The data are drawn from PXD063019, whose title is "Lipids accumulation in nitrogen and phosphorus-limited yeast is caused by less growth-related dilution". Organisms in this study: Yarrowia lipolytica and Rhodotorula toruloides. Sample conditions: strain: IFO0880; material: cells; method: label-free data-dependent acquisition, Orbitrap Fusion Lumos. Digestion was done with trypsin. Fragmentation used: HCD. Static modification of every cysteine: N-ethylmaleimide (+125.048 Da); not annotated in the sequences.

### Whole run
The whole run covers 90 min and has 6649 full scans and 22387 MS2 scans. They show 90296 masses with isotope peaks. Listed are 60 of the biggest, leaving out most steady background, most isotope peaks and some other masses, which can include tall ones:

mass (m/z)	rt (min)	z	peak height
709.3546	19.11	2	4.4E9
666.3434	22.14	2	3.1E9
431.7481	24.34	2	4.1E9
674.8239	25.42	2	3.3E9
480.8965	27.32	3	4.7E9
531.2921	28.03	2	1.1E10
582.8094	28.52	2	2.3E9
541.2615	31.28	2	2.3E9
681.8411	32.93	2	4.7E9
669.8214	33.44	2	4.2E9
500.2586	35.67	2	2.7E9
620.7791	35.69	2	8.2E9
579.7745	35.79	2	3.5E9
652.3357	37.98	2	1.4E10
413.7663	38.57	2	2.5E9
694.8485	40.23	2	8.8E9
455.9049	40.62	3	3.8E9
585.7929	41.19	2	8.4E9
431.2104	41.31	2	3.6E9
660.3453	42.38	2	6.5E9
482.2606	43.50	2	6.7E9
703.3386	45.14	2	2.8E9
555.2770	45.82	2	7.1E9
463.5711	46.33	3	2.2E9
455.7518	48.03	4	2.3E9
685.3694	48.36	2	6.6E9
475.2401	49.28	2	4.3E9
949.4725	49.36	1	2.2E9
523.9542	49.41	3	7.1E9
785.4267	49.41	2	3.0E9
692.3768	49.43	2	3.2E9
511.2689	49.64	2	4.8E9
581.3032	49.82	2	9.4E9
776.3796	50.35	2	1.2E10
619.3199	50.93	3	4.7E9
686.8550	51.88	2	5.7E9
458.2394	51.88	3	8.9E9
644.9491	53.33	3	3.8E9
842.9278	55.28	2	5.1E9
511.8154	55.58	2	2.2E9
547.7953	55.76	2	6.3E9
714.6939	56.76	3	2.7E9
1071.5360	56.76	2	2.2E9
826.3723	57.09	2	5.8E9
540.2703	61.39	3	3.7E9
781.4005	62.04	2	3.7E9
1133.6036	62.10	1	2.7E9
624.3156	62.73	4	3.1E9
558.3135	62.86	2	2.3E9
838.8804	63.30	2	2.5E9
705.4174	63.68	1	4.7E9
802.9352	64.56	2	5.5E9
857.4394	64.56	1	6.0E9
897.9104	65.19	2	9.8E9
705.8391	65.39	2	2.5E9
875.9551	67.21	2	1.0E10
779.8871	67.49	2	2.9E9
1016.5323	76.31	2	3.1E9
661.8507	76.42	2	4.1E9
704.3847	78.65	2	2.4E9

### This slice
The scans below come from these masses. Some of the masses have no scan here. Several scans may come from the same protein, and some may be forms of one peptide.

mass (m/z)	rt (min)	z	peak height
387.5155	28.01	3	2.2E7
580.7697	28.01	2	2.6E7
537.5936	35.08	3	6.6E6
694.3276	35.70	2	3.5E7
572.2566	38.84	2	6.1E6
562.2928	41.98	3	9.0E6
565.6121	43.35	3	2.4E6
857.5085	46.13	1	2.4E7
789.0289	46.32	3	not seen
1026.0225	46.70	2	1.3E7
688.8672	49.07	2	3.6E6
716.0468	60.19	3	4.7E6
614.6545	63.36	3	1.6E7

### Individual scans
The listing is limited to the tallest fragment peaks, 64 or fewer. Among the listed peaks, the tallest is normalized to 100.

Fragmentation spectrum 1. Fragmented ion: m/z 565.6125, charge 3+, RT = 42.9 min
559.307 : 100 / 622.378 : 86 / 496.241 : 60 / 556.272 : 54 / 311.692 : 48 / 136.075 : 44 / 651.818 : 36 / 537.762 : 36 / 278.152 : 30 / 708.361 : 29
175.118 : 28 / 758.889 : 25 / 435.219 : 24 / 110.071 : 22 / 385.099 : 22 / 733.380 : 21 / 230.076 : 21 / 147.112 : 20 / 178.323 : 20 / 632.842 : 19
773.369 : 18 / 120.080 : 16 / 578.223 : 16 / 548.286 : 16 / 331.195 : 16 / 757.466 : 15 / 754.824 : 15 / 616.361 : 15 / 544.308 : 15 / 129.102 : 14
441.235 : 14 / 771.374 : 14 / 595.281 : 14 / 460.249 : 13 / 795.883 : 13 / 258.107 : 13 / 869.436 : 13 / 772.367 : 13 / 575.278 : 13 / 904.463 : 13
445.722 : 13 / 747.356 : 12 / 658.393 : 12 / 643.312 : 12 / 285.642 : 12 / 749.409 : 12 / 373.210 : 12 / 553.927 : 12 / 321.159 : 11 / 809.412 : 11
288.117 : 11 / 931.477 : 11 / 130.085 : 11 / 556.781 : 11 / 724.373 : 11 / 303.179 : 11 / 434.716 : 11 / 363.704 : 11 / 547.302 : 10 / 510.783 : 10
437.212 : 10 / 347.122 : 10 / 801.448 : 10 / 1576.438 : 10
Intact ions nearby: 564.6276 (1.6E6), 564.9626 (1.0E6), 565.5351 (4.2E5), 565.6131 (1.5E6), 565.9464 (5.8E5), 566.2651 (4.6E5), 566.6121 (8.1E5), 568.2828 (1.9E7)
Ranked matches: {"DNSNFPPVSDPPRPR": "90%"}
From: BY PROTMAP: gi|472587294|gb|EMS24793.1| Sec1 family protein [Rhodosporidium toruloides NP11] gi|647401221|emb|CDR47304.1| RHTO0S14e01970g1_1 [Rhodosporidium toruloides] (FGENESH: predicted gene_2.581, A0A0K3CEC5)
Peak labels:
559.307 : 100 (y10^2+) / 622.378 : 86 (y5) / 496.241 : 60 (int(PPVSD)) / 556.272 : 54 (?) / 311.692 : 48 (y5^2+) / 136.075 : 44 (?) / 651.818 : 36 (?) / 537.762 : 36 (?) / 278.152 : 30 (?) / 708.361 : 29 (?)
175.118 : 28 (y1) / 758.889 : 25 (?) / 435.219 : 24 (?) / 110.071 : 22 (?) / 385.099 : 22 (?) / 733.380 : 21 (y13^2+) / 230.076 : 21 (b2) / 147.112 : 20 (?) / 178.323 : 20 (?) / 632.842 : 19 (y11^2+)
773.369 : 18 (?) / 120.080 : 16 (imm(F)) / 578.223 : 16 (b5) / 548.286 : 16 (?) / 331.195 : 16 (?) / 757.466 : 15 (?) / 754.824 : 15 (?) / 616.361 : 15 (?) / 544.308 : 15 (?) / 129.102 : 14 (?)
441.235 : 14 (?) / 771.374 : 14 (?) / 595.281 : 14 (?) / 460.249 : 13 (?) / 795.883 : 13 (?) / 258.107 : 13 (?) / 869.436 : 13 (?) / 772.367 : 13 (?) / 575.278 : 13 (?) / 904.463 : 13 (?)
445.722 : 13 (?) / 747.356 : 12 (?) / 658.393 : 12 (?) / 643.312 : 12 (?) / 285.642 : 12 (?) / 749.409 : 12 (?) / 373.210 : 12 (?) / 553.927 : 12 (?) / 321.159 : 11 (?) / 809.412 : 11 (?)
288.117 : 11 (?) / 931.477 : 11 (?) / 130.085 : 11 (?) / 556.781 : 11 (?) / 724.373 : 11 (y13-18^2+) / 303.179 : 11 (y5-17^2+) / 434.716 : 11 (?) / 363.704 : 11 (?) / 547.302 : 10 (?) / 510.783 : 10 (y9^2+)
437.212 : 10 (?) / 347.122 : 10 (?) / 801.448 : 10 (?) / 1576.438 : 10 (?)

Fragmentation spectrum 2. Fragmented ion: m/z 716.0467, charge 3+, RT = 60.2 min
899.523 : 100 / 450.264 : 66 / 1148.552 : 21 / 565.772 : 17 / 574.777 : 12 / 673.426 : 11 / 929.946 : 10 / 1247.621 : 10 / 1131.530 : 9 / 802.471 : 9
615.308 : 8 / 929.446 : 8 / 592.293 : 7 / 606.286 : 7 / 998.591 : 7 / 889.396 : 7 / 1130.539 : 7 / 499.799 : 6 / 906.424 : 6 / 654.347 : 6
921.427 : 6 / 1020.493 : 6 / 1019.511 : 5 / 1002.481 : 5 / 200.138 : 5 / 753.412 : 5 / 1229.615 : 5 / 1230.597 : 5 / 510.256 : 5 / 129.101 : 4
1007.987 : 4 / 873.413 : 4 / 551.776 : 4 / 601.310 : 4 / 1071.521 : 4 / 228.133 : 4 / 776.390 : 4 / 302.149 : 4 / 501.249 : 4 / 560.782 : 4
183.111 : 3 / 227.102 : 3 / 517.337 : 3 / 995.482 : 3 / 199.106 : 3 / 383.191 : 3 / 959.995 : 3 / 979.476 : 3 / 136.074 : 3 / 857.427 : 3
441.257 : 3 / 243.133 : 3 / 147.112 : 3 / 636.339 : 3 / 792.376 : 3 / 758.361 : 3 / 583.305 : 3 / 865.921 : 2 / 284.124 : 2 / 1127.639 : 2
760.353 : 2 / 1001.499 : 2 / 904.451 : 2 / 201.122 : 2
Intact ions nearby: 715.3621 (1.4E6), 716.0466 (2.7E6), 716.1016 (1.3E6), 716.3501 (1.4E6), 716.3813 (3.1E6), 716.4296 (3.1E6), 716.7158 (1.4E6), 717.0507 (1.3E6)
Ranked matches: {"QVYKEEELEVPEGVTVAVK": "99%"}
From: BY PROTMAP: gi|647397136|emb|CDR39931.1| RHTO0S04e12200g1_1 [Rhodosporidium toruloides] (FGENESH: predicted gene_8.481, A0A0K3CJT5)
Peak labels:
899.523 : 100 (y9) / 450.264 : 66 (y9^2+) / 1148.552 : 21 (b9) / 565.772 : 17 (b9-18^2+) / 574.777 : 12 (b9^2+) / 673.426 : 11 (y7) / 929.946 : 10 (?) / 1247.621 : 10 (b10) / 1131.530 : 9 (b9-17) / 802.471 : 9 (y8)
615.308 : 8 (b10-18^2+) / 929.446 : 8 (?) / 592.293 : 7 (?) / 606.286 : 7 (?) / 998.591 : 7 (y10) / 889.396 : 7 (b7-17) / 1130.539 : 7 (b9-18) / 499.799 : 6 (y10^2+) / 906.424 : 6 (b7) / 654.347 : 6 (?)
921.427 : 6 (?) / 1020.493 : 6 (?) / 1019.511 : 5 (b8) / 1002.481 : 5 (b8-17) / 200.138 : 5 (a2) / 753.412 : 5 (?) / 1229.615 : 5 (b10-18) / 1230.597 : 5 (b10-17) / 510.256 : 5 (b8^2+) / 129.101 : 4 (y1-18)
1007.987 : 4 (?) / 873.413 : 4 (?) / 551.776 : 4 (?) / 601.310 : 4 (?) / 1071.521 : 4 (?) / 228.133 : 4 (b2) / 776.390 : 4 (?) / 302.149 : 4 (?) / 501.249 : 4 (b8-18^2+) / 560.782 : 4 (?)
183.111 : 3 (?) / 227.102 : 3 (int(PE)) / 517.337 : 3 (y5) / 995.482 : 3 (?) / 199.106 : 3 (int(PE-28)) / 383.191 : 3 (int(VPEG)) / 959.995 : 3 (y17^2+) / 979.476 : 3 (?) / 136.074 : 3 (imm(Y)) / 857.427 : 3 (b15-17^2+)
441.257 : 3 (y9-18^2+) / 243.133 : 3 (int(EL)) / 147.112 : 3 (y1) / 636.339 : 3 (?) / 792.376 : 3 (?) / 758.361 : 3 (?) / 583.305 : 3 (?) / 865.921 : 2 (b15^2+) / 284.124 : 2 (int(PEG)) / 1127.639 : 2 (y11)
760.353 : 2 (b6-17) / 1001.499 : 2 (b8-18) / 904.451 : 2 (?) / 201.122 : 2 (?)

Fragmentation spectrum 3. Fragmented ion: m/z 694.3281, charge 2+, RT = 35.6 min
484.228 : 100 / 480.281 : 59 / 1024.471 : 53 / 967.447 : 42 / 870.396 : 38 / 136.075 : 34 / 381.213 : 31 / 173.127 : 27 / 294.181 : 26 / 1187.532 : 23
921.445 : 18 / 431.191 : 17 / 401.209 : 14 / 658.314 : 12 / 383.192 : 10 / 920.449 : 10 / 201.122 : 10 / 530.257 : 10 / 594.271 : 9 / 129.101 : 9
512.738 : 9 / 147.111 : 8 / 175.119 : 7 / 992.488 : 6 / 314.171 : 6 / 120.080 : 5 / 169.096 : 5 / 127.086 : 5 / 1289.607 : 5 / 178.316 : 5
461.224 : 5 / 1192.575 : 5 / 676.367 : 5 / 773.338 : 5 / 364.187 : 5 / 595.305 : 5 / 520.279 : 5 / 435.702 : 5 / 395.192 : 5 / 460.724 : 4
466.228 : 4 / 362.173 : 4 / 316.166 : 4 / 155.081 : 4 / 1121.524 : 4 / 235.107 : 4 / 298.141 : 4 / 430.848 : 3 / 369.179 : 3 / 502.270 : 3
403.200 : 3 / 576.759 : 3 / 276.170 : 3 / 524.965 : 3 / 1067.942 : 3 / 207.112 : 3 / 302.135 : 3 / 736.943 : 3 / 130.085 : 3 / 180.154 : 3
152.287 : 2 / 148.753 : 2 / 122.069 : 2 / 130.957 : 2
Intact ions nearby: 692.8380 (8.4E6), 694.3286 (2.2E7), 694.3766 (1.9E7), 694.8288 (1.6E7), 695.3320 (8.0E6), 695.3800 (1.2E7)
Ranked matches: {"SLYGPPDQEPER": "99%"}
From: BY PROTMAP: gi|472587294|gb|EMS24793.1| Sec1 family protein [Rhodosporidium toruloides NP11] gi|647401221|emb|CDR47304.1| RHTO0S14e01970g1_1 [Rhodosporidium toruloides] (FGENESH: predicted gene_2.581, A0A0K3CEC5)
Peak labels:
484.228 : 100 (y8^2+) / 480.281 : 59 (?) / 1024.471 : 53 (y9) / 967.447 : 42 (y8) / 870.396 : 38 (y7) / 136.075 : 34 (imm(Y)) / 381.213 : 31 (?) / 173.127 : 27 (a2) / 294.181 : 26 (?) / 1187.532 : 23 (y10)
921.445 : 18 (?) / 431.191 : 17 (?) / 401.209 : 14 (y3) / 658.314 : 12 (y5) / 383.192 : 10 (?) / 920.449 : 10 (?) / 201.122 : 10 (b2) / 530.257 : 10 (y4) / 594.271 : 9 (y10^2+) / 129.101 : 9 (?)
512.738 : 9 (y9^2+) / 147.111 : 8 (?) / 175.119 : 7 (y1) / 992.488 : 6 (?) / 314.171 : 6 (?) / 120.080 : 5 (?) / 169.096 : 5 (?) / 127.086 : 5 (int(GP-28)) / 1289.607 : 5 (?) / 178.316 : 5 (?)
461.224 : 5 (?) / 1192.575 : 5 (?) / 676.367 : 5 (?) / 773.338 : 5 (y6) / 364.187 : 5 (b3) / 595.305 : 5 (?) / 520.279 : 5 (?) / 435.702 : 5 (y7^2+) / 395.192 : 5 (?) / 460.724 : 4 (?)
466.228 : 4 (?) / 362.173 : 4 (?) / 316.166 : 4 (?) / 155.081 : 4 (int(GP)) / 1121.524 : 4 (?) / 235.107 : 4 (?) / 298.141 : 4 (?) / 430.848 : 3 (?) / 369.179 : 3 (?) / 502.270 : 3 (?)
403.200 : 3 (b4-18) / 576.759 : 3 (?) / 276.170 : 3 (?) / 524.965 : 3 (?) / 1067.942 : 3 (?) / 207.112 : 3 (?) / 302.135 : 3 (?) / 736.943 : 3 (?) / 130.085 : 3 (?) / 180.154 : 3 (?)
152.287 : 2 (?) / 148.753 : 2 (?) / 122.069 : 2 (?) / 130.957 : 2 (?)

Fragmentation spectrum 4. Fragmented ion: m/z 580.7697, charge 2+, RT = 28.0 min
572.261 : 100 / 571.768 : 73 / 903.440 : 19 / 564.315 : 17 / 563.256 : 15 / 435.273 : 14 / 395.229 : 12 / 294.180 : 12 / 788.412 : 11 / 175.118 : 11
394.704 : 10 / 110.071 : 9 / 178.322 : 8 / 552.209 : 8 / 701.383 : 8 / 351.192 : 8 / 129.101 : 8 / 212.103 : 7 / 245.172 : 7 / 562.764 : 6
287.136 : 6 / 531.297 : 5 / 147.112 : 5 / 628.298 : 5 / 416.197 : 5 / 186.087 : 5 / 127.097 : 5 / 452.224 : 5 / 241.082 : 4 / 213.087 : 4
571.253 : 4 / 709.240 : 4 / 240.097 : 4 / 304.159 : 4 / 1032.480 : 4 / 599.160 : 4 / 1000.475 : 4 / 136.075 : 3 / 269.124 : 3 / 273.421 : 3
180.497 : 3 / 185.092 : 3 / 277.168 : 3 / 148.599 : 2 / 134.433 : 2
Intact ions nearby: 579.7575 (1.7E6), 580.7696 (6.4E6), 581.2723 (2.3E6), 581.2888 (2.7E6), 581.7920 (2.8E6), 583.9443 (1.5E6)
Ranked matches: {"QEDSHEFLR": "99%"}
From: Ubiquitin carboxyl-terminal hydrolase (AAT19DRAFT_16171, A0A2T0A5X8)
Peak labels:
572.261 : 100 (p-17^2+) / 571.768 : 73 (p-18^2+) / 903.440 : 19 (y7) / 564.315 : 17 (y4) / 563.256 : 15 (?) / 435.273 : 14 (y3) / 395.229 : 12 (?) / 294.180 : 12 (?) / 788.412 : 11 (y6) / 175.118 : 11 (y1)
394.704 : 10 (y6^2+) / 110.071 : 9 (imm(H)) / 178.322 : 8 (?) / 552.209 : 8 (?) / 701.383 : 8 (y5) / 351.192 : 8 (y5^2+) / 129.101 : 8 (?) / 212.103 : 7 (?) / 245.172 : 7 (?) / 562.764 : 6 (?)
287.136 : 6 (?) / 531.297 : 5 (?) / 147.112 : 5 (?) / 628.298 : 5 (?) / 416.197 : 5 (?) / 186.087 : 5 (?) / 127.097 : 5 (?) / 452.224 : 5 (y7^2+) / 241.082 : 4 (b2-17) / 213.087 : 4 (?)
571.253 : 4 (?) / 709.240 : 4 (b6-17) / 240.097 : 4 (b2-18) / 304.159 : 4 (?) / 1032.480 : 4 (y8) / 599.160 : 4 (?) / 1000.475 : 4 (?) / 136.075 : 3 (?) / 269.124 : 3 (?) / 273.421 : 3 (?)
180.497 : 3 (?) / 185.092 : 3 (?) / 277.168 : 3 (?) / 148.599 : 2 (?) / 134.433 : 2 (?)

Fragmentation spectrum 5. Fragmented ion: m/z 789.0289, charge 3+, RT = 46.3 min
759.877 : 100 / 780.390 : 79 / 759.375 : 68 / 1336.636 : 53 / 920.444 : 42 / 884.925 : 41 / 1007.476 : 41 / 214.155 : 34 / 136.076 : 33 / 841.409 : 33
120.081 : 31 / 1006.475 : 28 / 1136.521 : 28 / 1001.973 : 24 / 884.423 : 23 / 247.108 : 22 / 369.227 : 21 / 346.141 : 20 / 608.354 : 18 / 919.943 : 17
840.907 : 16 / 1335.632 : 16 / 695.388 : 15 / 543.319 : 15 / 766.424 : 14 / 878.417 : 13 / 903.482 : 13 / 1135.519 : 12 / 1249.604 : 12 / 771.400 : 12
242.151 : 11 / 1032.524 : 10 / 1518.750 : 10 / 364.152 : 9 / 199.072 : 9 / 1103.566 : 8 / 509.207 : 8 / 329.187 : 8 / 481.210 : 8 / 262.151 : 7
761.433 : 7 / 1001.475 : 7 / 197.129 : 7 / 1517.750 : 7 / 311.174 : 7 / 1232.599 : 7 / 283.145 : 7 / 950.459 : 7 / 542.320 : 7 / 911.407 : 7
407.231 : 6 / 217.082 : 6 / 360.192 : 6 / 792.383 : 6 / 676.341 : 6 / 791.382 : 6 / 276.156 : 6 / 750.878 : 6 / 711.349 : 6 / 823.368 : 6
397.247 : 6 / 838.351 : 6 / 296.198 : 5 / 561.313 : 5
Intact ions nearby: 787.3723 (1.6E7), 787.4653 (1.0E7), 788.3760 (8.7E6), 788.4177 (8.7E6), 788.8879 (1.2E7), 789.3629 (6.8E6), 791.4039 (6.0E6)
Ranked matches: {"ESFYASYPSTEAEHASPAAPPR": "99%"}
From: Uncharacterized protein (AAT19DRAFT_12561, A0A2T0AGL2)
Peak labels:
759.877 : 100 (y15^2+ isotope) / 780.390 : 79 (?) / 759.375 : 68 (y15^2+) / 1336.636 : 53 (?) / 920.444 : 42 (?) / 884.925 : 41 (y17^2+ isotope) / 1007.476 : 41 (?) / 214.155 : 34 (?) / 136.076 : 33 (imm(Y)) / 841.409 : 33 (?)
120.081 : 31 (imm(F)) / 1006.475 : 28 (?) / 1136.521 : 28 (?) / 1001.973 : 24 (?) / 884.423 : 23 (y17^2+) / 247.108 : 22 (?) / 369.227 : 21 (y3) / 346.141 : 20 (b3-18) / 608.354 : 18 (y6) / 919.943 : 17 (y18^2+)
840.907 : 16 (y16^2+) / 1335.632 : 16 (?) / 695.388 : 15 (y7) / 543.319 : 15 (?) / 766.424 : 14 (y8) / 878.417 : 13 (?) / 903.482 : 13 (y9) / 1135.519 : 12 (?) / 1249.604 : 12 (?) / 771.400 : 12 (?)
242.151 : 11 (?) / 1032.524 : 10 (y10) / 1518.750 : 10 (y15 isotope) / 364.152 : 9 (b3) / 199.072 : 9 (b2-18) / 1103.566 : 8 (y11) / 509.207 : 8 (b4-18) / 329.187 : 8 (?) / 481.210 : 8 (?) / 262.151 : 7 (?)
761.433 : 7 (?) / 1001.475 : 7 (y19^2+) / 197.129 : 7 (?) / 1517.750 : 7 (y15) / 311.174 : 7 (?) / 1232.599 : 7 (y12) / 283.145 : 7 (?) / 950.459 : 7 (?) / 542.320 : 7 (?) / 911.407 : 7 (?)
407.231 : 6 (?) / 217.082 : 6 (b2) / 360.192 : 6 (?) / 792.383 : 6 (?) / 676.341 : 6 (?) / 791.382 : 6 (?) / 276.156 : 6 (?) / 750.878 : 6 (?) / 711.349 : 6 (?) / 823.368 : 6 (?)
397.247 : 6 (?) / 838.351 : 6 (?) / 296.198 : 5 (?) / 561.313 : 5 (?)
Probable second peptide in the scan: QISLEGASSAEEVEK, 2+, precursor 788.89. Ions: 242.151 -> b2; 276.156 -> y2; 329.187 -> b3; 791.382 -> y7; 878.417 -> y8; 1006.475 -> y10; 1135.519 -> y11; 1335.632 -> y13

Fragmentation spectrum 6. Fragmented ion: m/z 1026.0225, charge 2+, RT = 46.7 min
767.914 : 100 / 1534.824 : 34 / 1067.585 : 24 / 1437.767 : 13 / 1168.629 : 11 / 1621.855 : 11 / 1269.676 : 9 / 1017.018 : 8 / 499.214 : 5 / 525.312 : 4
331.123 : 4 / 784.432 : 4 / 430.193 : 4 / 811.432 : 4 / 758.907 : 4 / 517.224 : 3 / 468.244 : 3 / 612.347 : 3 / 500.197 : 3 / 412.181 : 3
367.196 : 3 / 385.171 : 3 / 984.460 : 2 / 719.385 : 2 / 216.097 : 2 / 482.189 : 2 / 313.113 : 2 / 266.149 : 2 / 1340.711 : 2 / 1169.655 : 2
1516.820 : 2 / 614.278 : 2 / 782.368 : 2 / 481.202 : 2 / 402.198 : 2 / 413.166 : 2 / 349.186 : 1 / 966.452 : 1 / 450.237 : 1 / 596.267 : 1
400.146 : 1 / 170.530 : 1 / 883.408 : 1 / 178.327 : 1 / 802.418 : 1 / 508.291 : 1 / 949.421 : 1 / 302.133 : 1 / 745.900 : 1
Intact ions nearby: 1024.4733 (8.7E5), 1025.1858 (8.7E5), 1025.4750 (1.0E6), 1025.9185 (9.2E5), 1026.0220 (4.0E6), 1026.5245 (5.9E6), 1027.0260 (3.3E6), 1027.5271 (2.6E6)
Ranked matches: {"QSDVSPPATTPSVTASPGPVR": "99%"}
From: Uncharacterized protein (AAT19DRAFT_12561, A0A2T0AGL2)
Peak labels:
767.914 : 100 (y16^2+) / 1534.824 : 34 (y16) / 1067.585 : 24 (y11) / 1437.767 : 13 (y15) / 1168.629 : 11 (y12) / 1621.855 : 11 (y17) / 1269.676 : 9 (y13) / 1017.018 : 8 (p-18^2+) / 499.214 : 5 (b5-18) / 525.312 : 4 (y5)
331.123 : 4 (b3) / 784.432 : 4 (y8) / 430.193 : 4 (b4) / 811.432 : 4 (y17^2+) / 758.907 : 4 (y16-18^2+) / 517.224 : 3 (b5) / 468.244 : 3 (int(PPATT)) / 612.347 : 3 (y6) / 500.197 : 3 (b5-17) / 412.181 : 3 (b4-18)
367.196 : 3 (int(PPAT)) / 385.171 : 3 (?) / 984.460 : 2 (b10) / 719.385 : 2 (y15^2+) / 216.097 : 2 (b2) / 482.189 : 2 (?) / 313.113 : 2 (b3-18) / 266.149 : 2 (int(PPA)) / 1340.711 : 2 (y14) / 1169.655 : 2 (?)
1516.820 : 2 (y16-18) / 614.278 : 2 (b6) / 782.368 : 2 (b8) / 481.202 : 2 (?) / 402.198 : 2 (a4) / 413.166 : 2 (b4-17) / 349.186 : 1 (?) / 966.452 : 1 (b10-18) / 450.237 : 1 (?) / 596.267 : 1 (b6-18)
400.146 : 1 (?) / 170.530 : 1 (?) / 883.408 : 1 (b9) / 178.327 : 1 (?) / 802.418 : 1 (y17-18^2+) / 508.291 : 1 (y5-17) / 949.421 : 1 (?) / 302.133 : 1 (int(SDV)) / 745.900 : 1 (?)

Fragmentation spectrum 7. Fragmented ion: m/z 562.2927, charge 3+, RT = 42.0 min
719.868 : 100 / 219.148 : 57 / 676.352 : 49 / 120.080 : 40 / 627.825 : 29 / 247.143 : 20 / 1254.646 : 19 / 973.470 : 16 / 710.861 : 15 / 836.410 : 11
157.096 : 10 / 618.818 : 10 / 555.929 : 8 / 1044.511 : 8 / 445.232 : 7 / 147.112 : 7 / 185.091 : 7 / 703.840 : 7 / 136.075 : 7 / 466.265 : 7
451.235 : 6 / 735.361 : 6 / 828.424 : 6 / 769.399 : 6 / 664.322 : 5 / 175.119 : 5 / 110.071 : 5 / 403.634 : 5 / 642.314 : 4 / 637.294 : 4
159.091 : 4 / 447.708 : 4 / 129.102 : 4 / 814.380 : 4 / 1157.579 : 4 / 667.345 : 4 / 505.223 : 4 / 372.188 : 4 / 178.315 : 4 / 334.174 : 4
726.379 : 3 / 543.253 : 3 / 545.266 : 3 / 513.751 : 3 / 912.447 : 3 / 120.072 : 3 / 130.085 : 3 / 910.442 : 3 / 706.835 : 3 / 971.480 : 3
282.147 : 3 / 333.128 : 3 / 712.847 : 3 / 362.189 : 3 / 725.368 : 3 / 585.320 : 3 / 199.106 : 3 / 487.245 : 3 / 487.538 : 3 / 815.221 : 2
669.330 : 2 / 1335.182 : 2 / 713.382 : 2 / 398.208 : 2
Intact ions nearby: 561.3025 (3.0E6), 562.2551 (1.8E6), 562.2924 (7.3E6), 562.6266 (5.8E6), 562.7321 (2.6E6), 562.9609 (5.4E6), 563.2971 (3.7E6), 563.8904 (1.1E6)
Ranked matches: {"FVSPPLAHTAATSTER": "99%"}
From: Uncharacterized protein (AAT19DRAFT_12561, A0A2T0AGL2)
Peak labels:
719.868 : 100 (y14^2+) / 219.148 : 57 (a2) / 676.352 : 49 (y13^2+) / 120.080 : 40 (imm(F)) / 627.825 : 29 (y12^2+) / 247.143 : 20 (b2) / 1254.646 : 19 (y12) / 973.470 : 16 (y9) / 710.861 : 15 (y14-18^2+) / 836.410 : 11 (y8)
157.096 : 10 (int(SP-28)) / 618.818 : 10 (y12-18^2+) / 555.929 : 8 (?) / 1044.511 : 8 (y10) / 445.232 : 7 (?) / 147.112 : 7 (?) / 185.091 : 7 (int(SP)) / 703.840 : 7 (?) / 136.075 : 7 (?) / 466.265 : 7 (?)
451.235 : 6 (y13^3+) / 735.361 : 6 (y7) / 828.424 : 6 (?) / 769.399 : 6 (y15^2+) / 664.322 : 5 (y6) / 175.119 : 5 (y1) / 110.071 : 5 (imm(H)) / 403.634 : 5 (?) / 642.314 : 4 (?) / 637.294 : 4 (?)
159.091 : 4 (?) / 447.708 : 4 (?) / 129.102 : 4 (?) / 814.380 : 4 (?) / 1157.579 : 4 (y11) / 667.345 : 4 (y13-18^2+) / 505.223 : 4 (?) / 372.188 : 4 (?) / 178.315 : 4 (?) / 334.174 : 4 (b3)
726.379 : 3 (?) / 543.253 : 3 (?) / 545.266 : 3 (?) / 513.751 : 3 (y10-18^2+) / 912.447 : 3 (?) / 120.072 : 3 (?) / 130.085 : 3 (?) / 910.442 : 3 (?) / 706.835 : 3 (?) / 971.480 : 3 (?)
282.147 : 3 (int(SPP)) / 333.128 : 3 (?) / 712.847 : 3 (?) / 362.189 : 3 (?) / 725.368 : 3 (?) / 585.320 : 3 (?) / 199.106 : 3 (?) / 487.245 : 3 (y9^2+) / 487.538 : 3 (?) / 815.221 : 2 (?)
669.330 : 2 (?) / 1335.182 : 2 (?) / 713.382 : 2 (?) / 398.208 : 2 (?)

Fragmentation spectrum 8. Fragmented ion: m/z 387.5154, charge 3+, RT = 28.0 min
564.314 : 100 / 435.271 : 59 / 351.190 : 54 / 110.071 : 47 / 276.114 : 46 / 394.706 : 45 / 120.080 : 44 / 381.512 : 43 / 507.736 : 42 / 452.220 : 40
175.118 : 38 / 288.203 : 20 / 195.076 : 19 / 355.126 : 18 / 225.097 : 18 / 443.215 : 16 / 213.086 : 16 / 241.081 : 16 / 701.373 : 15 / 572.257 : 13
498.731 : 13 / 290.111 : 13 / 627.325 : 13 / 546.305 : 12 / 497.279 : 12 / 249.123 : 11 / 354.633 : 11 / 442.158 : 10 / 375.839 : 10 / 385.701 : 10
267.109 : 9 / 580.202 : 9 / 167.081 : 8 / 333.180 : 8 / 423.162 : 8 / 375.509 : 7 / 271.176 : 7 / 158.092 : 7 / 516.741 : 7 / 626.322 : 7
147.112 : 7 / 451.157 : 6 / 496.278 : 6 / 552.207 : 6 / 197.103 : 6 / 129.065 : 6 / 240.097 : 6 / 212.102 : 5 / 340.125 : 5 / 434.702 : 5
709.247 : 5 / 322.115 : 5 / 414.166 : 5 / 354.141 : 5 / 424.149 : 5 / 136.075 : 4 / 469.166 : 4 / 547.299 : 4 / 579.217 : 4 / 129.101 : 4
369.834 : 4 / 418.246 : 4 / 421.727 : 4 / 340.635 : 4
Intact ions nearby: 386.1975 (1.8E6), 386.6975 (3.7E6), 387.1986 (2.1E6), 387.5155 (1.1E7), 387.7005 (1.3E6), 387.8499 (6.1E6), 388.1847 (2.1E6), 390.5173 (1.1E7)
Same neutral mass as scan 4, at another charge and at about the same time. Recurring here: that scan's y1, y3, y4, y5, y5^2+, y6^2+ and y7^2+.
Ranked matches: {"QEDSHEFLR": "99%"}
From: Ubiquitin carboxyl-terminal hydrolase (AAT19DRAFT_16171, A0A2T0A5X8)
Peak labels:
564.314 : 100 (y4) / 435.271 : 59 (y3) / 351.190 : 54 (y5^2+) / 110.071 : 47 (imm(H)) / 276.114 : 46 (?) / 394.706 : 45 (y6^2+) / 120.080 : 44 (imm(F)) / 381.512 : 43 (p-18^3+) / 507.736 : 42 (y8-18^2+) / 452.220 : 40 (y7^2+)
175.118 : 38 (y1) / 288.203 : 20 (y2) / 195.076 : 19 (?) / 355.126 : 18 (b3-18) / 225.097 : 18 (int(SH)) / 443.215 : 16 (y7-18^2+) / 213.086 : 16 (?) / 241.081 : 16 (b2-17) / 701.373 : 15 (y5) / 572.257 : 13 (?)
498.731 : 13 (?) / 290.111 : 13 (b5-18^2+) / 627.325 : 13 (?) / 546.305 : 12 (y4-18) / 497.279 : 12 (?) / 249.123 : 11 (?) / 354.633 : 11 (b6-18^2+) / 442.158 : 10 (b4-18) / 375.839 : 10 (?) / 385.701 : 10 (y6-18^2+)
267.109 : 9 (int(HE)) / 580.202 : 9 (b5-17) / 167.081 : 8 (?) / 333.180 : 8 (?) / 423.162 : 8 (?) / 375.509 : 7 (?) / 271.176 : 7 (y2-17) / 158.092 : 7 (y1-17) / 516.741 : 7 (y8^2+) / 626.322 : 7 (?)
147.112 : 7 (?) / 451.157 : 6 (?) / 496.278 : 6 (?) / 552.207 : 6 (?) / 197.103 : 6 (int(SH-28)) / 129.065 : 6 (?) / 240.097 : 6 (b2-18) / 212.102 : 5 (?) / 340.125 : 5 (int(DSH)) / 434.702 : 5 (?)
709.247 : 5 (b6-17) / 322.115 : 5 (int(DSH-18)) / 414.166 : 5 (?) / 354.141 : 5 (int(SHE)) / 424.149 : 5 (?) / 136.075 : 4 (?) / 469.166 : 4 (int(EDSH)) / 547.299 : 4 (?) / 579.217 : 4 (b5-18) / 129.101 : 4 (?)
369.834 : 4 (?) / 418.246 : 4 (y3-17) / 421.727 : 4 (?) / 340.635 : 4 (?)

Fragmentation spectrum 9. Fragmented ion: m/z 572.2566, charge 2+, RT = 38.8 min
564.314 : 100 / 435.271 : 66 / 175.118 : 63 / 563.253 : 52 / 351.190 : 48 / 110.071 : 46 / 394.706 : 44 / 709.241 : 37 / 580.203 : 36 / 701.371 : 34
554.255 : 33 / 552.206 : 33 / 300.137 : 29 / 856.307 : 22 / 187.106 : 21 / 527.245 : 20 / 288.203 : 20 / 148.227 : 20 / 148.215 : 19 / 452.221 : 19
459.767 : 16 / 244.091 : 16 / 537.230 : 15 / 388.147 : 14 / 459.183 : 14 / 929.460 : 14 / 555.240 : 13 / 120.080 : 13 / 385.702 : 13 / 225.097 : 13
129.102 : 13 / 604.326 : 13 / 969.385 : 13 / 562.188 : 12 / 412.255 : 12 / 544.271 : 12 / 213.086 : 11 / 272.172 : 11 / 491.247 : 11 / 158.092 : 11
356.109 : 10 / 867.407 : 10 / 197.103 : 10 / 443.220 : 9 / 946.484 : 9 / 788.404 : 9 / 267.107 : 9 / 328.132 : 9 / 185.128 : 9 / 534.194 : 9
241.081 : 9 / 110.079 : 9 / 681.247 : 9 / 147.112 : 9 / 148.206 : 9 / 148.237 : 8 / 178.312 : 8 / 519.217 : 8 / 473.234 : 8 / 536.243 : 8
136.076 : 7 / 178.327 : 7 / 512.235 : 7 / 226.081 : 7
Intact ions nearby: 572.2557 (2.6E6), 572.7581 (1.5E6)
Relative to scan 8, the neutral mass is about 17.03 Da lighter. The peaks in common include scan 8's y1, y2, y3, y4, y5, y5^2+, y6^2+ and y7^2+.
Ranked matches: {"[Gln->pyro-Glu]-QEDSHEFLR": "99%"}
From: Ubiquitin carboxyl-terminal hydrolase (AAT19DRAFT_16171, A0A2T0A5X8)
Peak labels:
564.314 : 100 (y4) / 435.271 : 66 (y3) / 175.118 : 63 (y1) / 563.253 : 52 (p-18^2+) / 351.190 : 48 (y5^2+) / 110.071 : 46 (imm(H)) / 394.706 : 44 (y6^2+) / 709.241 : 37 (b6) / 580.203 : 36 (b5) / 701.371 : 34 (y5)
554.255 : 33 (?) / 552.206 : 33 (a5) / 300.137 : 29 (?) / 856.307 : 22 (b7) / 187.106 : 21 (?) / 527.245 : 20 (?) / 288.203 : 20 (y2) / 148.227 : 20 (?) / 148.215 : 19 (?) / 452.221 : 19 (y7^2+)
459.767 : 16 (?) / 244.091 : 16 (?) / 537.230 : 15 (?) / 388.147 : 14 (?) / 459.183 : 14 (?) / 929.460 : 14 (?) / 555.240 : 13 (?) / 120.080 : 13 (imm(F)) / 385.702 : 13 (y6-18^2+) / 225.097 : 13 (int(SH))
129.102 : 13 (?) / 604.326 : 13 (?) / 969.385 : 13 (b8) / 562.188 : 12 (b5-18) / 412.255 : 12 (?) / 544.271 : 12 (?) / 213.086 : 11 (a2) / 272.172 : 11 (?) / 491.247 : 11 (?) / 158.092 : 11 (y1-17)
356.109 : 10 (b3) / 867.407 : 10 (?) / 197.103 : 10 (int(SH-28)) / 443.220 : 9 (y7-18^2+) / 946.484 : 9 (?) / 788.404 : 9 (y6) / 267.107 : 9 (int(HE)) / 328.132 : 9 (?) / 185.128 : 9 (?) / 534.194 : 9 (?)
241.081 : 9 (b2) / 110.079 : 9 (?) / 681.247 : 9 (a6) / 147.112 : 9 (?) / 148.206 : 9 (?) / 148.237 : 8 (?) / 178.312 : 8 (?) / 519.217 : 8 (?) / 473.234 : 8 (?) / 536.243 : 8 (?)
136.076 : 7 (?) / 178.327 : 7 (?) / 512.235 : 7 (?) / 226.081 : 7 (?)

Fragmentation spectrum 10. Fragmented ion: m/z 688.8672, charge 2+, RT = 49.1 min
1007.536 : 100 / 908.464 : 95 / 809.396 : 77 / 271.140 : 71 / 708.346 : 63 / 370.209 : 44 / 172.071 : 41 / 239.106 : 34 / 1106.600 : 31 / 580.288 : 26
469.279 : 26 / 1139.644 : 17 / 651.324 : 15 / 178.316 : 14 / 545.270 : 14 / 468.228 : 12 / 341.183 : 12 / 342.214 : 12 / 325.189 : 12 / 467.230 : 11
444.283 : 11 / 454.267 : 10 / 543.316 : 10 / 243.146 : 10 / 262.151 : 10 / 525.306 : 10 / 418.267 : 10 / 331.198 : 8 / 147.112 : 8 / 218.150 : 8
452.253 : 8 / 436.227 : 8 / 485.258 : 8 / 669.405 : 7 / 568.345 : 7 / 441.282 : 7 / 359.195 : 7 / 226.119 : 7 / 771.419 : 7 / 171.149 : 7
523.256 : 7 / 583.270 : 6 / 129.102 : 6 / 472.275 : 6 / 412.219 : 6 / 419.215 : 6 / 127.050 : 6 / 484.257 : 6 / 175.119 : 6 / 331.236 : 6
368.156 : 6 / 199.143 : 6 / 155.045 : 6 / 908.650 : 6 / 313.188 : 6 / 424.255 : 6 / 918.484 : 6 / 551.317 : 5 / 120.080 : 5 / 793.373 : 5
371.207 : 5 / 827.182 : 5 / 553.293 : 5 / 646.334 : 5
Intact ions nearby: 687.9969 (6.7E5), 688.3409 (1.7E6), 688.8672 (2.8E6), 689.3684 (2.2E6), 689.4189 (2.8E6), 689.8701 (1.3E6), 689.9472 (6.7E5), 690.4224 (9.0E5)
Ranked matches: {"GNVVVVTGAGSGFGR": "99%"}
From: Short-chain dehydrogenase/reductase SDR family protein (FGENESH: predicted gene_1.637, A0A0K3CCB9)
Peak labels:
1007.536 : 100 (y11) / 908.464 : 95 (y10) / 809.396 : 77 (y9) / 271.140 : 71 (b3) / 708.346 : 63 (y8) / 370.209 : 44 (b4) / 172.071 : 41 (b2) / 239.106 : 34 (?) / 1106.600 : 31 (y12) / 580.288 : 26 (y6)
469.279 : 26 (b5) / 1139.644 : 17 (?) / 651.324 : 15 (y7) / 178.316 : 14 (?) / 545.270 : 14 (?) / 468.228 : 12 (?) / 341.183 : 12 (?) / 342.214 : 12 (a4) / 325.189 : 12 (?) / 467.230 : 11 (?)
444.283 : 11 (?) / 454.267 : 10 (?) / 543.316 : 10 (?) / 243.146 : 10 (a3) / 262.151 : 10 (?) / 525.306 : 10 (?) / 418.267 : 10 (?) / 331.198 : 8 (?) / 147.112 : 8 (?) / 218.150 : 8 (?)
452.253 : 8 (b5-17) / 436.227 : 8 (y4) / 485.258 : 8 (?) / 669.405 : 7 (b7) / 568.345 : 7 (b6) / 441.282 : 7 (a5) / 359.195 : 7 (?) / 226.119 : 7 (?) / 771.419 : 7 (?) / 171.149 : 7 (int(VV-28))
523.256 : 7 (y5) / 583.270 : 6 (?) / 129.102 : 6 (?) / 472.275 : 6 (?) / 412.219 : 6 (?) / 419.215 : 6 (?) / 127.050 : 6 (?) / 484.257 : 6 (?) / 175.119 : 6 (y1) / 331.236 : 6 (?)
368.156 : 6 (?) / 199.143 : 6 (int(VV)) / 155.045 : 6 (b2-17) / 908.650 : 6 (?) / 313.188 : 6 (int(NVV)) / 424.255 : 6 (?) / 918.484 : 6 (?) / 551.317 : 5 (b6-17) / 120.080 : 5 (imm(F)) / 793.373 : 5 (?)
371.207 : 5 (?) / 827.182 : 5 (?) / 553.293 : 5 (?) / 646.334 : 5 (?)

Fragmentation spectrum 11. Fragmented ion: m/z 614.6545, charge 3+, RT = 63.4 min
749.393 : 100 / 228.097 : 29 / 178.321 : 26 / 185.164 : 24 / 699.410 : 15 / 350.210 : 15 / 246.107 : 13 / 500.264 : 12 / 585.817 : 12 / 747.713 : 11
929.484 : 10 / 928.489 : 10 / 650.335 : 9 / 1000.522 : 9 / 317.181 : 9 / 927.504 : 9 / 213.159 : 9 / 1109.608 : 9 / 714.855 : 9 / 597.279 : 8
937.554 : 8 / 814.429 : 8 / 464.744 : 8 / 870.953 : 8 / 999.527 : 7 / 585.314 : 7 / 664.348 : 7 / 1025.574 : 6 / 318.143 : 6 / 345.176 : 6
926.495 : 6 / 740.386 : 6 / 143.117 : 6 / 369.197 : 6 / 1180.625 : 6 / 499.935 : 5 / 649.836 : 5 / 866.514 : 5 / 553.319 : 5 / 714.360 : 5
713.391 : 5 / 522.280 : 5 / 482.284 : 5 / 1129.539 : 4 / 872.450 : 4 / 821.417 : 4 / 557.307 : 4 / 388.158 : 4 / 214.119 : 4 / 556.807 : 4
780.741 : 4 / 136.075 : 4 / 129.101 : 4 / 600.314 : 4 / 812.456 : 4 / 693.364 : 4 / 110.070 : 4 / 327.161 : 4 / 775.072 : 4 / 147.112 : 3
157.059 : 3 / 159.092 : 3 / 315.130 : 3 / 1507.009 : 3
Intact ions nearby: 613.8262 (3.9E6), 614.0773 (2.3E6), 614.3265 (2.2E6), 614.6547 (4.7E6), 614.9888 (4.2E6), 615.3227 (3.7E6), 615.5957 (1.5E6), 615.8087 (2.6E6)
Ranked matches: {"SSAVPGYAGDASILALGHR": "99%"}
From: Transcription factor IIIC 90kDa subunit N-terminal domain-containing protein (AAT19DRAFT_8812, A0A2T0AIC3)
Peak labels:
749.393 : 100 (y15^2+) / 228.097 : 29 (b3-18) / 178.321 : 26 (?) / 185.164 : 24 (?) / 699.410 : 15 (?) / 350.210 : 15 (?) / 246.107 : 13 (b3) / 500.264 : 12 (?) / 585.817 : 12 (?) / 747.713 : 11 (?)
929.484 : 10 (?) / 928.489 : 10 (?) / 650.335 : 9 (?) / 1000.522 : 9 (?) / 317.181 : 9 (a4) / 927.504 : 9 (?) / 213.159 : 9 (?) / 1109.608 : 9 (y11) / 714.855 : 9 (?) / 597.279 : 8 (?)
937.554 : 8 (y9) / 814.429 : 8 (?) / 464.744 : 8 (?) / 870.953 : 8 (?) / 999.527 : 7 (?) / 585.314 : 7 (?) / 664.348 : 7 (?) / 1025.574 : 6 (?) / 318.143 : 6 (int(PGY)) / 345.176 : 6 (b4)
926.495 : 6 (?) / 740.386 : 6 (y15-18^2+) / 143.117 : 6 (?) / 369.197 : 6 (y3) / 1180.625 : 6 (y12) / 499.935 : 5 (?) / 649.836 : 5 (?) / 866.514 : 5 (y8) / 553.319 : 5 (y5) / 714.360 : 5 (?)
713.391 : 5 (?) / 522.280 : 5 (?) / 482.284 : 5 (y4) / 1129.539 : 4 (?) / 872.450 : 4 (?) / 821.417 : 4 (?) / 557.307 : 4 (?) / 388.158 : 4 (?) / 214.119 : 4 (?) / 556.807 : 4 (?)
780.741 : 4 (?) / 136.075 : 4 (imm(Y)) / 129.101 : 4 (?) / 600.314 : 4 (?) / 812.456 : 4 (?) / 693.364 : 4 (?) / 110.070 : 4 (imm(H)) / 327.161 : 4 (b4-18) / 775.072 : 4 (?) / 147.112 : 3 (?)
157.059 : 3 (b2-18) / 159.092 : 3 (?) / 315.130 : 3 (int(AGDA)) / 1507.009 : 3 (?)

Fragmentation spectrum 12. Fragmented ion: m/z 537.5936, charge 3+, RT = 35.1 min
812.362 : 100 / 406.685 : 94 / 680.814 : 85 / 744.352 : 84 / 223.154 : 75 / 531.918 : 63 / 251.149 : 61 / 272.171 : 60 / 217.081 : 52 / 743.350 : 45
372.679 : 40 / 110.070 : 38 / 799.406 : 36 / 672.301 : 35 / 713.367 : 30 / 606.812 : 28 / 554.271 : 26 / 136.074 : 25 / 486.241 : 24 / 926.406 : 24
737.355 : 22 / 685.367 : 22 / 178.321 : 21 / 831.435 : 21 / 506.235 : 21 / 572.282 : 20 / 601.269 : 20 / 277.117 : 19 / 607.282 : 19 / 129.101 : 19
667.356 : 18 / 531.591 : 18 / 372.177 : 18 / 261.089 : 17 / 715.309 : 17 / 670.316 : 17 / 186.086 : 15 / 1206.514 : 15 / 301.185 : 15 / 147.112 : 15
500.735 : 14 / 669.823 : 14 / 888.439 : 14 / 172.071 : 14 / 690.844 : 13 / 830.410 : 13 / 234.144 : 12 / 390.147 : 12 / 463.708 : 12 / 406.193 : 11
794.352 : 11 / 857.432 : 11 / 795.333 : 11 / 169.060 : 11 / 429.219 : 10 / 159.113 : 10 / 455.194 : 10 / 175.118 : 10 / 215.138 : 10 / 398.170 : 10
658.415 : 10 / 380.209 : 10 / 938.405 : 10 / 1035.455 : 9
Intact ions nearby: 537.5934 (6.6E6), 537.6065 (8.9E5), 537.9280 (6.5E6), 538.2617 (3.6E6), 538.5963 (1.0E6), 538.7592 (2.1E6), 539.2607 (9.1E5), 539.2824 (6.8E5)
Ranked matches: {"HIFSSLNPNDHSSR": "99%"}
From: Chloride channel protein (FGENESH: predicted gene_1.334, A0A0K3C6I8)
Peak labels:
812.362 : 100 (y7) / 406.685 : 94 (y7^2+) / 680.814 : 85 (y12^2+) / 744.352 : 84 (?) / 223.154 : 75 (a2) / 531.918 : 63 (p-17^3+) / 251.149 : 61 (b2) / 272.171 : 60 (?) / 217.081 : 52 (?) / 743.350 : 45 (?)
372.679 : 40 (?) / 110.070 : 38 (imm(H)) / 799.406 : 36 (b7) / 672.301 : 35 (y12-17^2+) / 713.367 : 30 (?) / 606.812 : 28 (?) / 554.271 : 26 (b5-18) / 136.074 : 25 (?) / 486.241 : 24 (y4) / 926.406 : 24 (y8)
737.355 : 22 (y13^2+) / 685.367 : 22 (b6) / 178.321 : 21 (?) / 831.435 : 21 (?) / 506.235 : 21 (?) / 572.282 : 20 (b5) / 601.269 : 20 (y5) / 277.117 : 19 (?) / 607.282 : 19 (y11^2+) / 129.101 : 19 (?)
667.356 : 18 (b6-18) / 531.591 : 18 (p-18^3+) / 372.177 : 18 (?) / 261.089 : 17 (?) / 715.309 : 17 (y6) / 670.316 : 17 (?) / 186.086 : 15 (?) / 1206.514 : 15 (?) / 301.185 : 15 (?) / 147.112 : 15 (?)
500.735 : 14 (?) / 669.823 : 14 (?) / 888.439 : 14 (?) / 172.071 : 14 (?) / 690.844 : 13 (?) / 830.410 : 13 (?) / 234.144 : 12 (?) / 390.147 : 12 (?) / 463.708 : 12 (y8^2+) / 406.193 : 11 (?)
794.352 : 11 (y7-18) / 857.432 : 11 (?) / 795.333 : 11 (y7-17) / 169.060 : 11 (?) / 429.219 : 10 (?) / 159.113 : 10 (?) / 455.194 : 10 (y8-17^2+) / 175.118 : 10 (y1) / 215.138 : 10 (?) / 398.170 : 10 (y7-17^2+)
658.415 : 10 (?) / 380.209 : 10 (b3-18) / 938.405 : 10 (?) / 1035.455 : 9 (?)

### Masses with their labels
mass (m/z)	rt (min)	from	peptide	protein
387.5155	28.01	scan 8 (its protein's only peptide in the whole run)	QEDSHEFLR	Ubiquitin carboxyl-terminal hydrolase (A0A2T0A5X8) (rests on one peptide)
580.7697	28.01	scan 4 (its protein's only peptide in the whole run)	QEDSHEFLR	Ubiquitin carboxyl-terminal hydrolase (A0A2T0A5X8) (rests on one peptide)
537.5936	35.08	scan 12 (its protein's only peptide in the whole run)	HIFSSLNPNDHSSR	Chloride channel protein (A0A0K3C6I8) (rests on one peptide)
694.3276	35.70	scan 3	SLYGPPDQEPER	BY PROTMAP: gi|472587294|gb|EMS24793.1| Sec1 family protein [Rhodosporidium toruloides NP11] gi|647401221|emb|CDR47304.1| RHTO0S14e01970g1_1 [Rhodosporidium toruloides] (A0A0K3CEC5)
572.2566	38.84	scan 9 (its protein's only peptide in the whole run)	[Gln->pyro-Glu]-QEDSHEFLR	Ubiquitin carboxyl-terminal hydrolase (A0A2T0A5X8) (rests on one peptide)
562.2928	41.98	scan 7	FVSPPLAHTAATSTER	Uncharacterized protein (A0A2T0AGL2)
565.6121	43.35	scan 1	DNSNFPPVSDPPRPR	BY PROTMAP: gi|472587294|gb|EMS24793.1| Sec1 family protein [Rhodosporidium toruloides NP11] gi|647401221|emb|CDR47304.1| RHTO0S14e01970g1_1 [Rhodosporidium toruloides] (A0A0K3CEC5)
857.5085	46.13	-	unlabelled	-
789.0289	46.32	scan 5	ESFYASYPSTEAEHASPAAPPR	Uncharacterized protein (A0A2T0AGL2)
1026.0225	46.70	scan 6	QSDVSPPATTPSVTASPGPVR	Uncharacterized protein (A0A2T0AGL2)
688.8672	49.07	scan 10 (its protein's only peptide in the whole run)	GNVVVVTGAGSGFGR	Short-chain dehydrogenase/reductase SDR family protein (A0A0K3CCB9) (rests on one peptide)
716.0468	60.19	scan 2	QVYKEEELEVPEGVTVAVK	BY PROTMAP: gi|647397136|emb|CDR39931.1| RHTO0S04e12200g1_1 [Rhodosporidium toruloides] (A0A0K3CJT5)
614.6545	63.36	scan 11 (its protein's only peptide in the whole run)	SSAVPGYAGDASILALGHR	Transcription factor IIIC 90kDa subunit N-terminal domain-containing protein (A0A2T0AIC3) (rests on one peptide)

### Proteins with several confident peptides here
- Scans 1 and 3: 2 peptides of BY PROTMAP: gi|472587294|gb|EMS24793.1| Sec1 family protein [Rhodosporidium toruloides NP11] gi|647401221|emb|CDR47304.1| RHTO0S14e01970g1_1 [Rhodosporidium toruloides] (FGENESH: predicted gene_2.581, A0A0K3CEC5). These scans cover residues 168-179 and 249-263 of its 750 residues.
- Scans 5, 6 and 7: 3 peptides of Uncharacterized protein (AAT19DRAFT_12561, A0A2T0AGL2). These scans cover residues 285-300, 567-587 and 681-702 of its 1232 residues.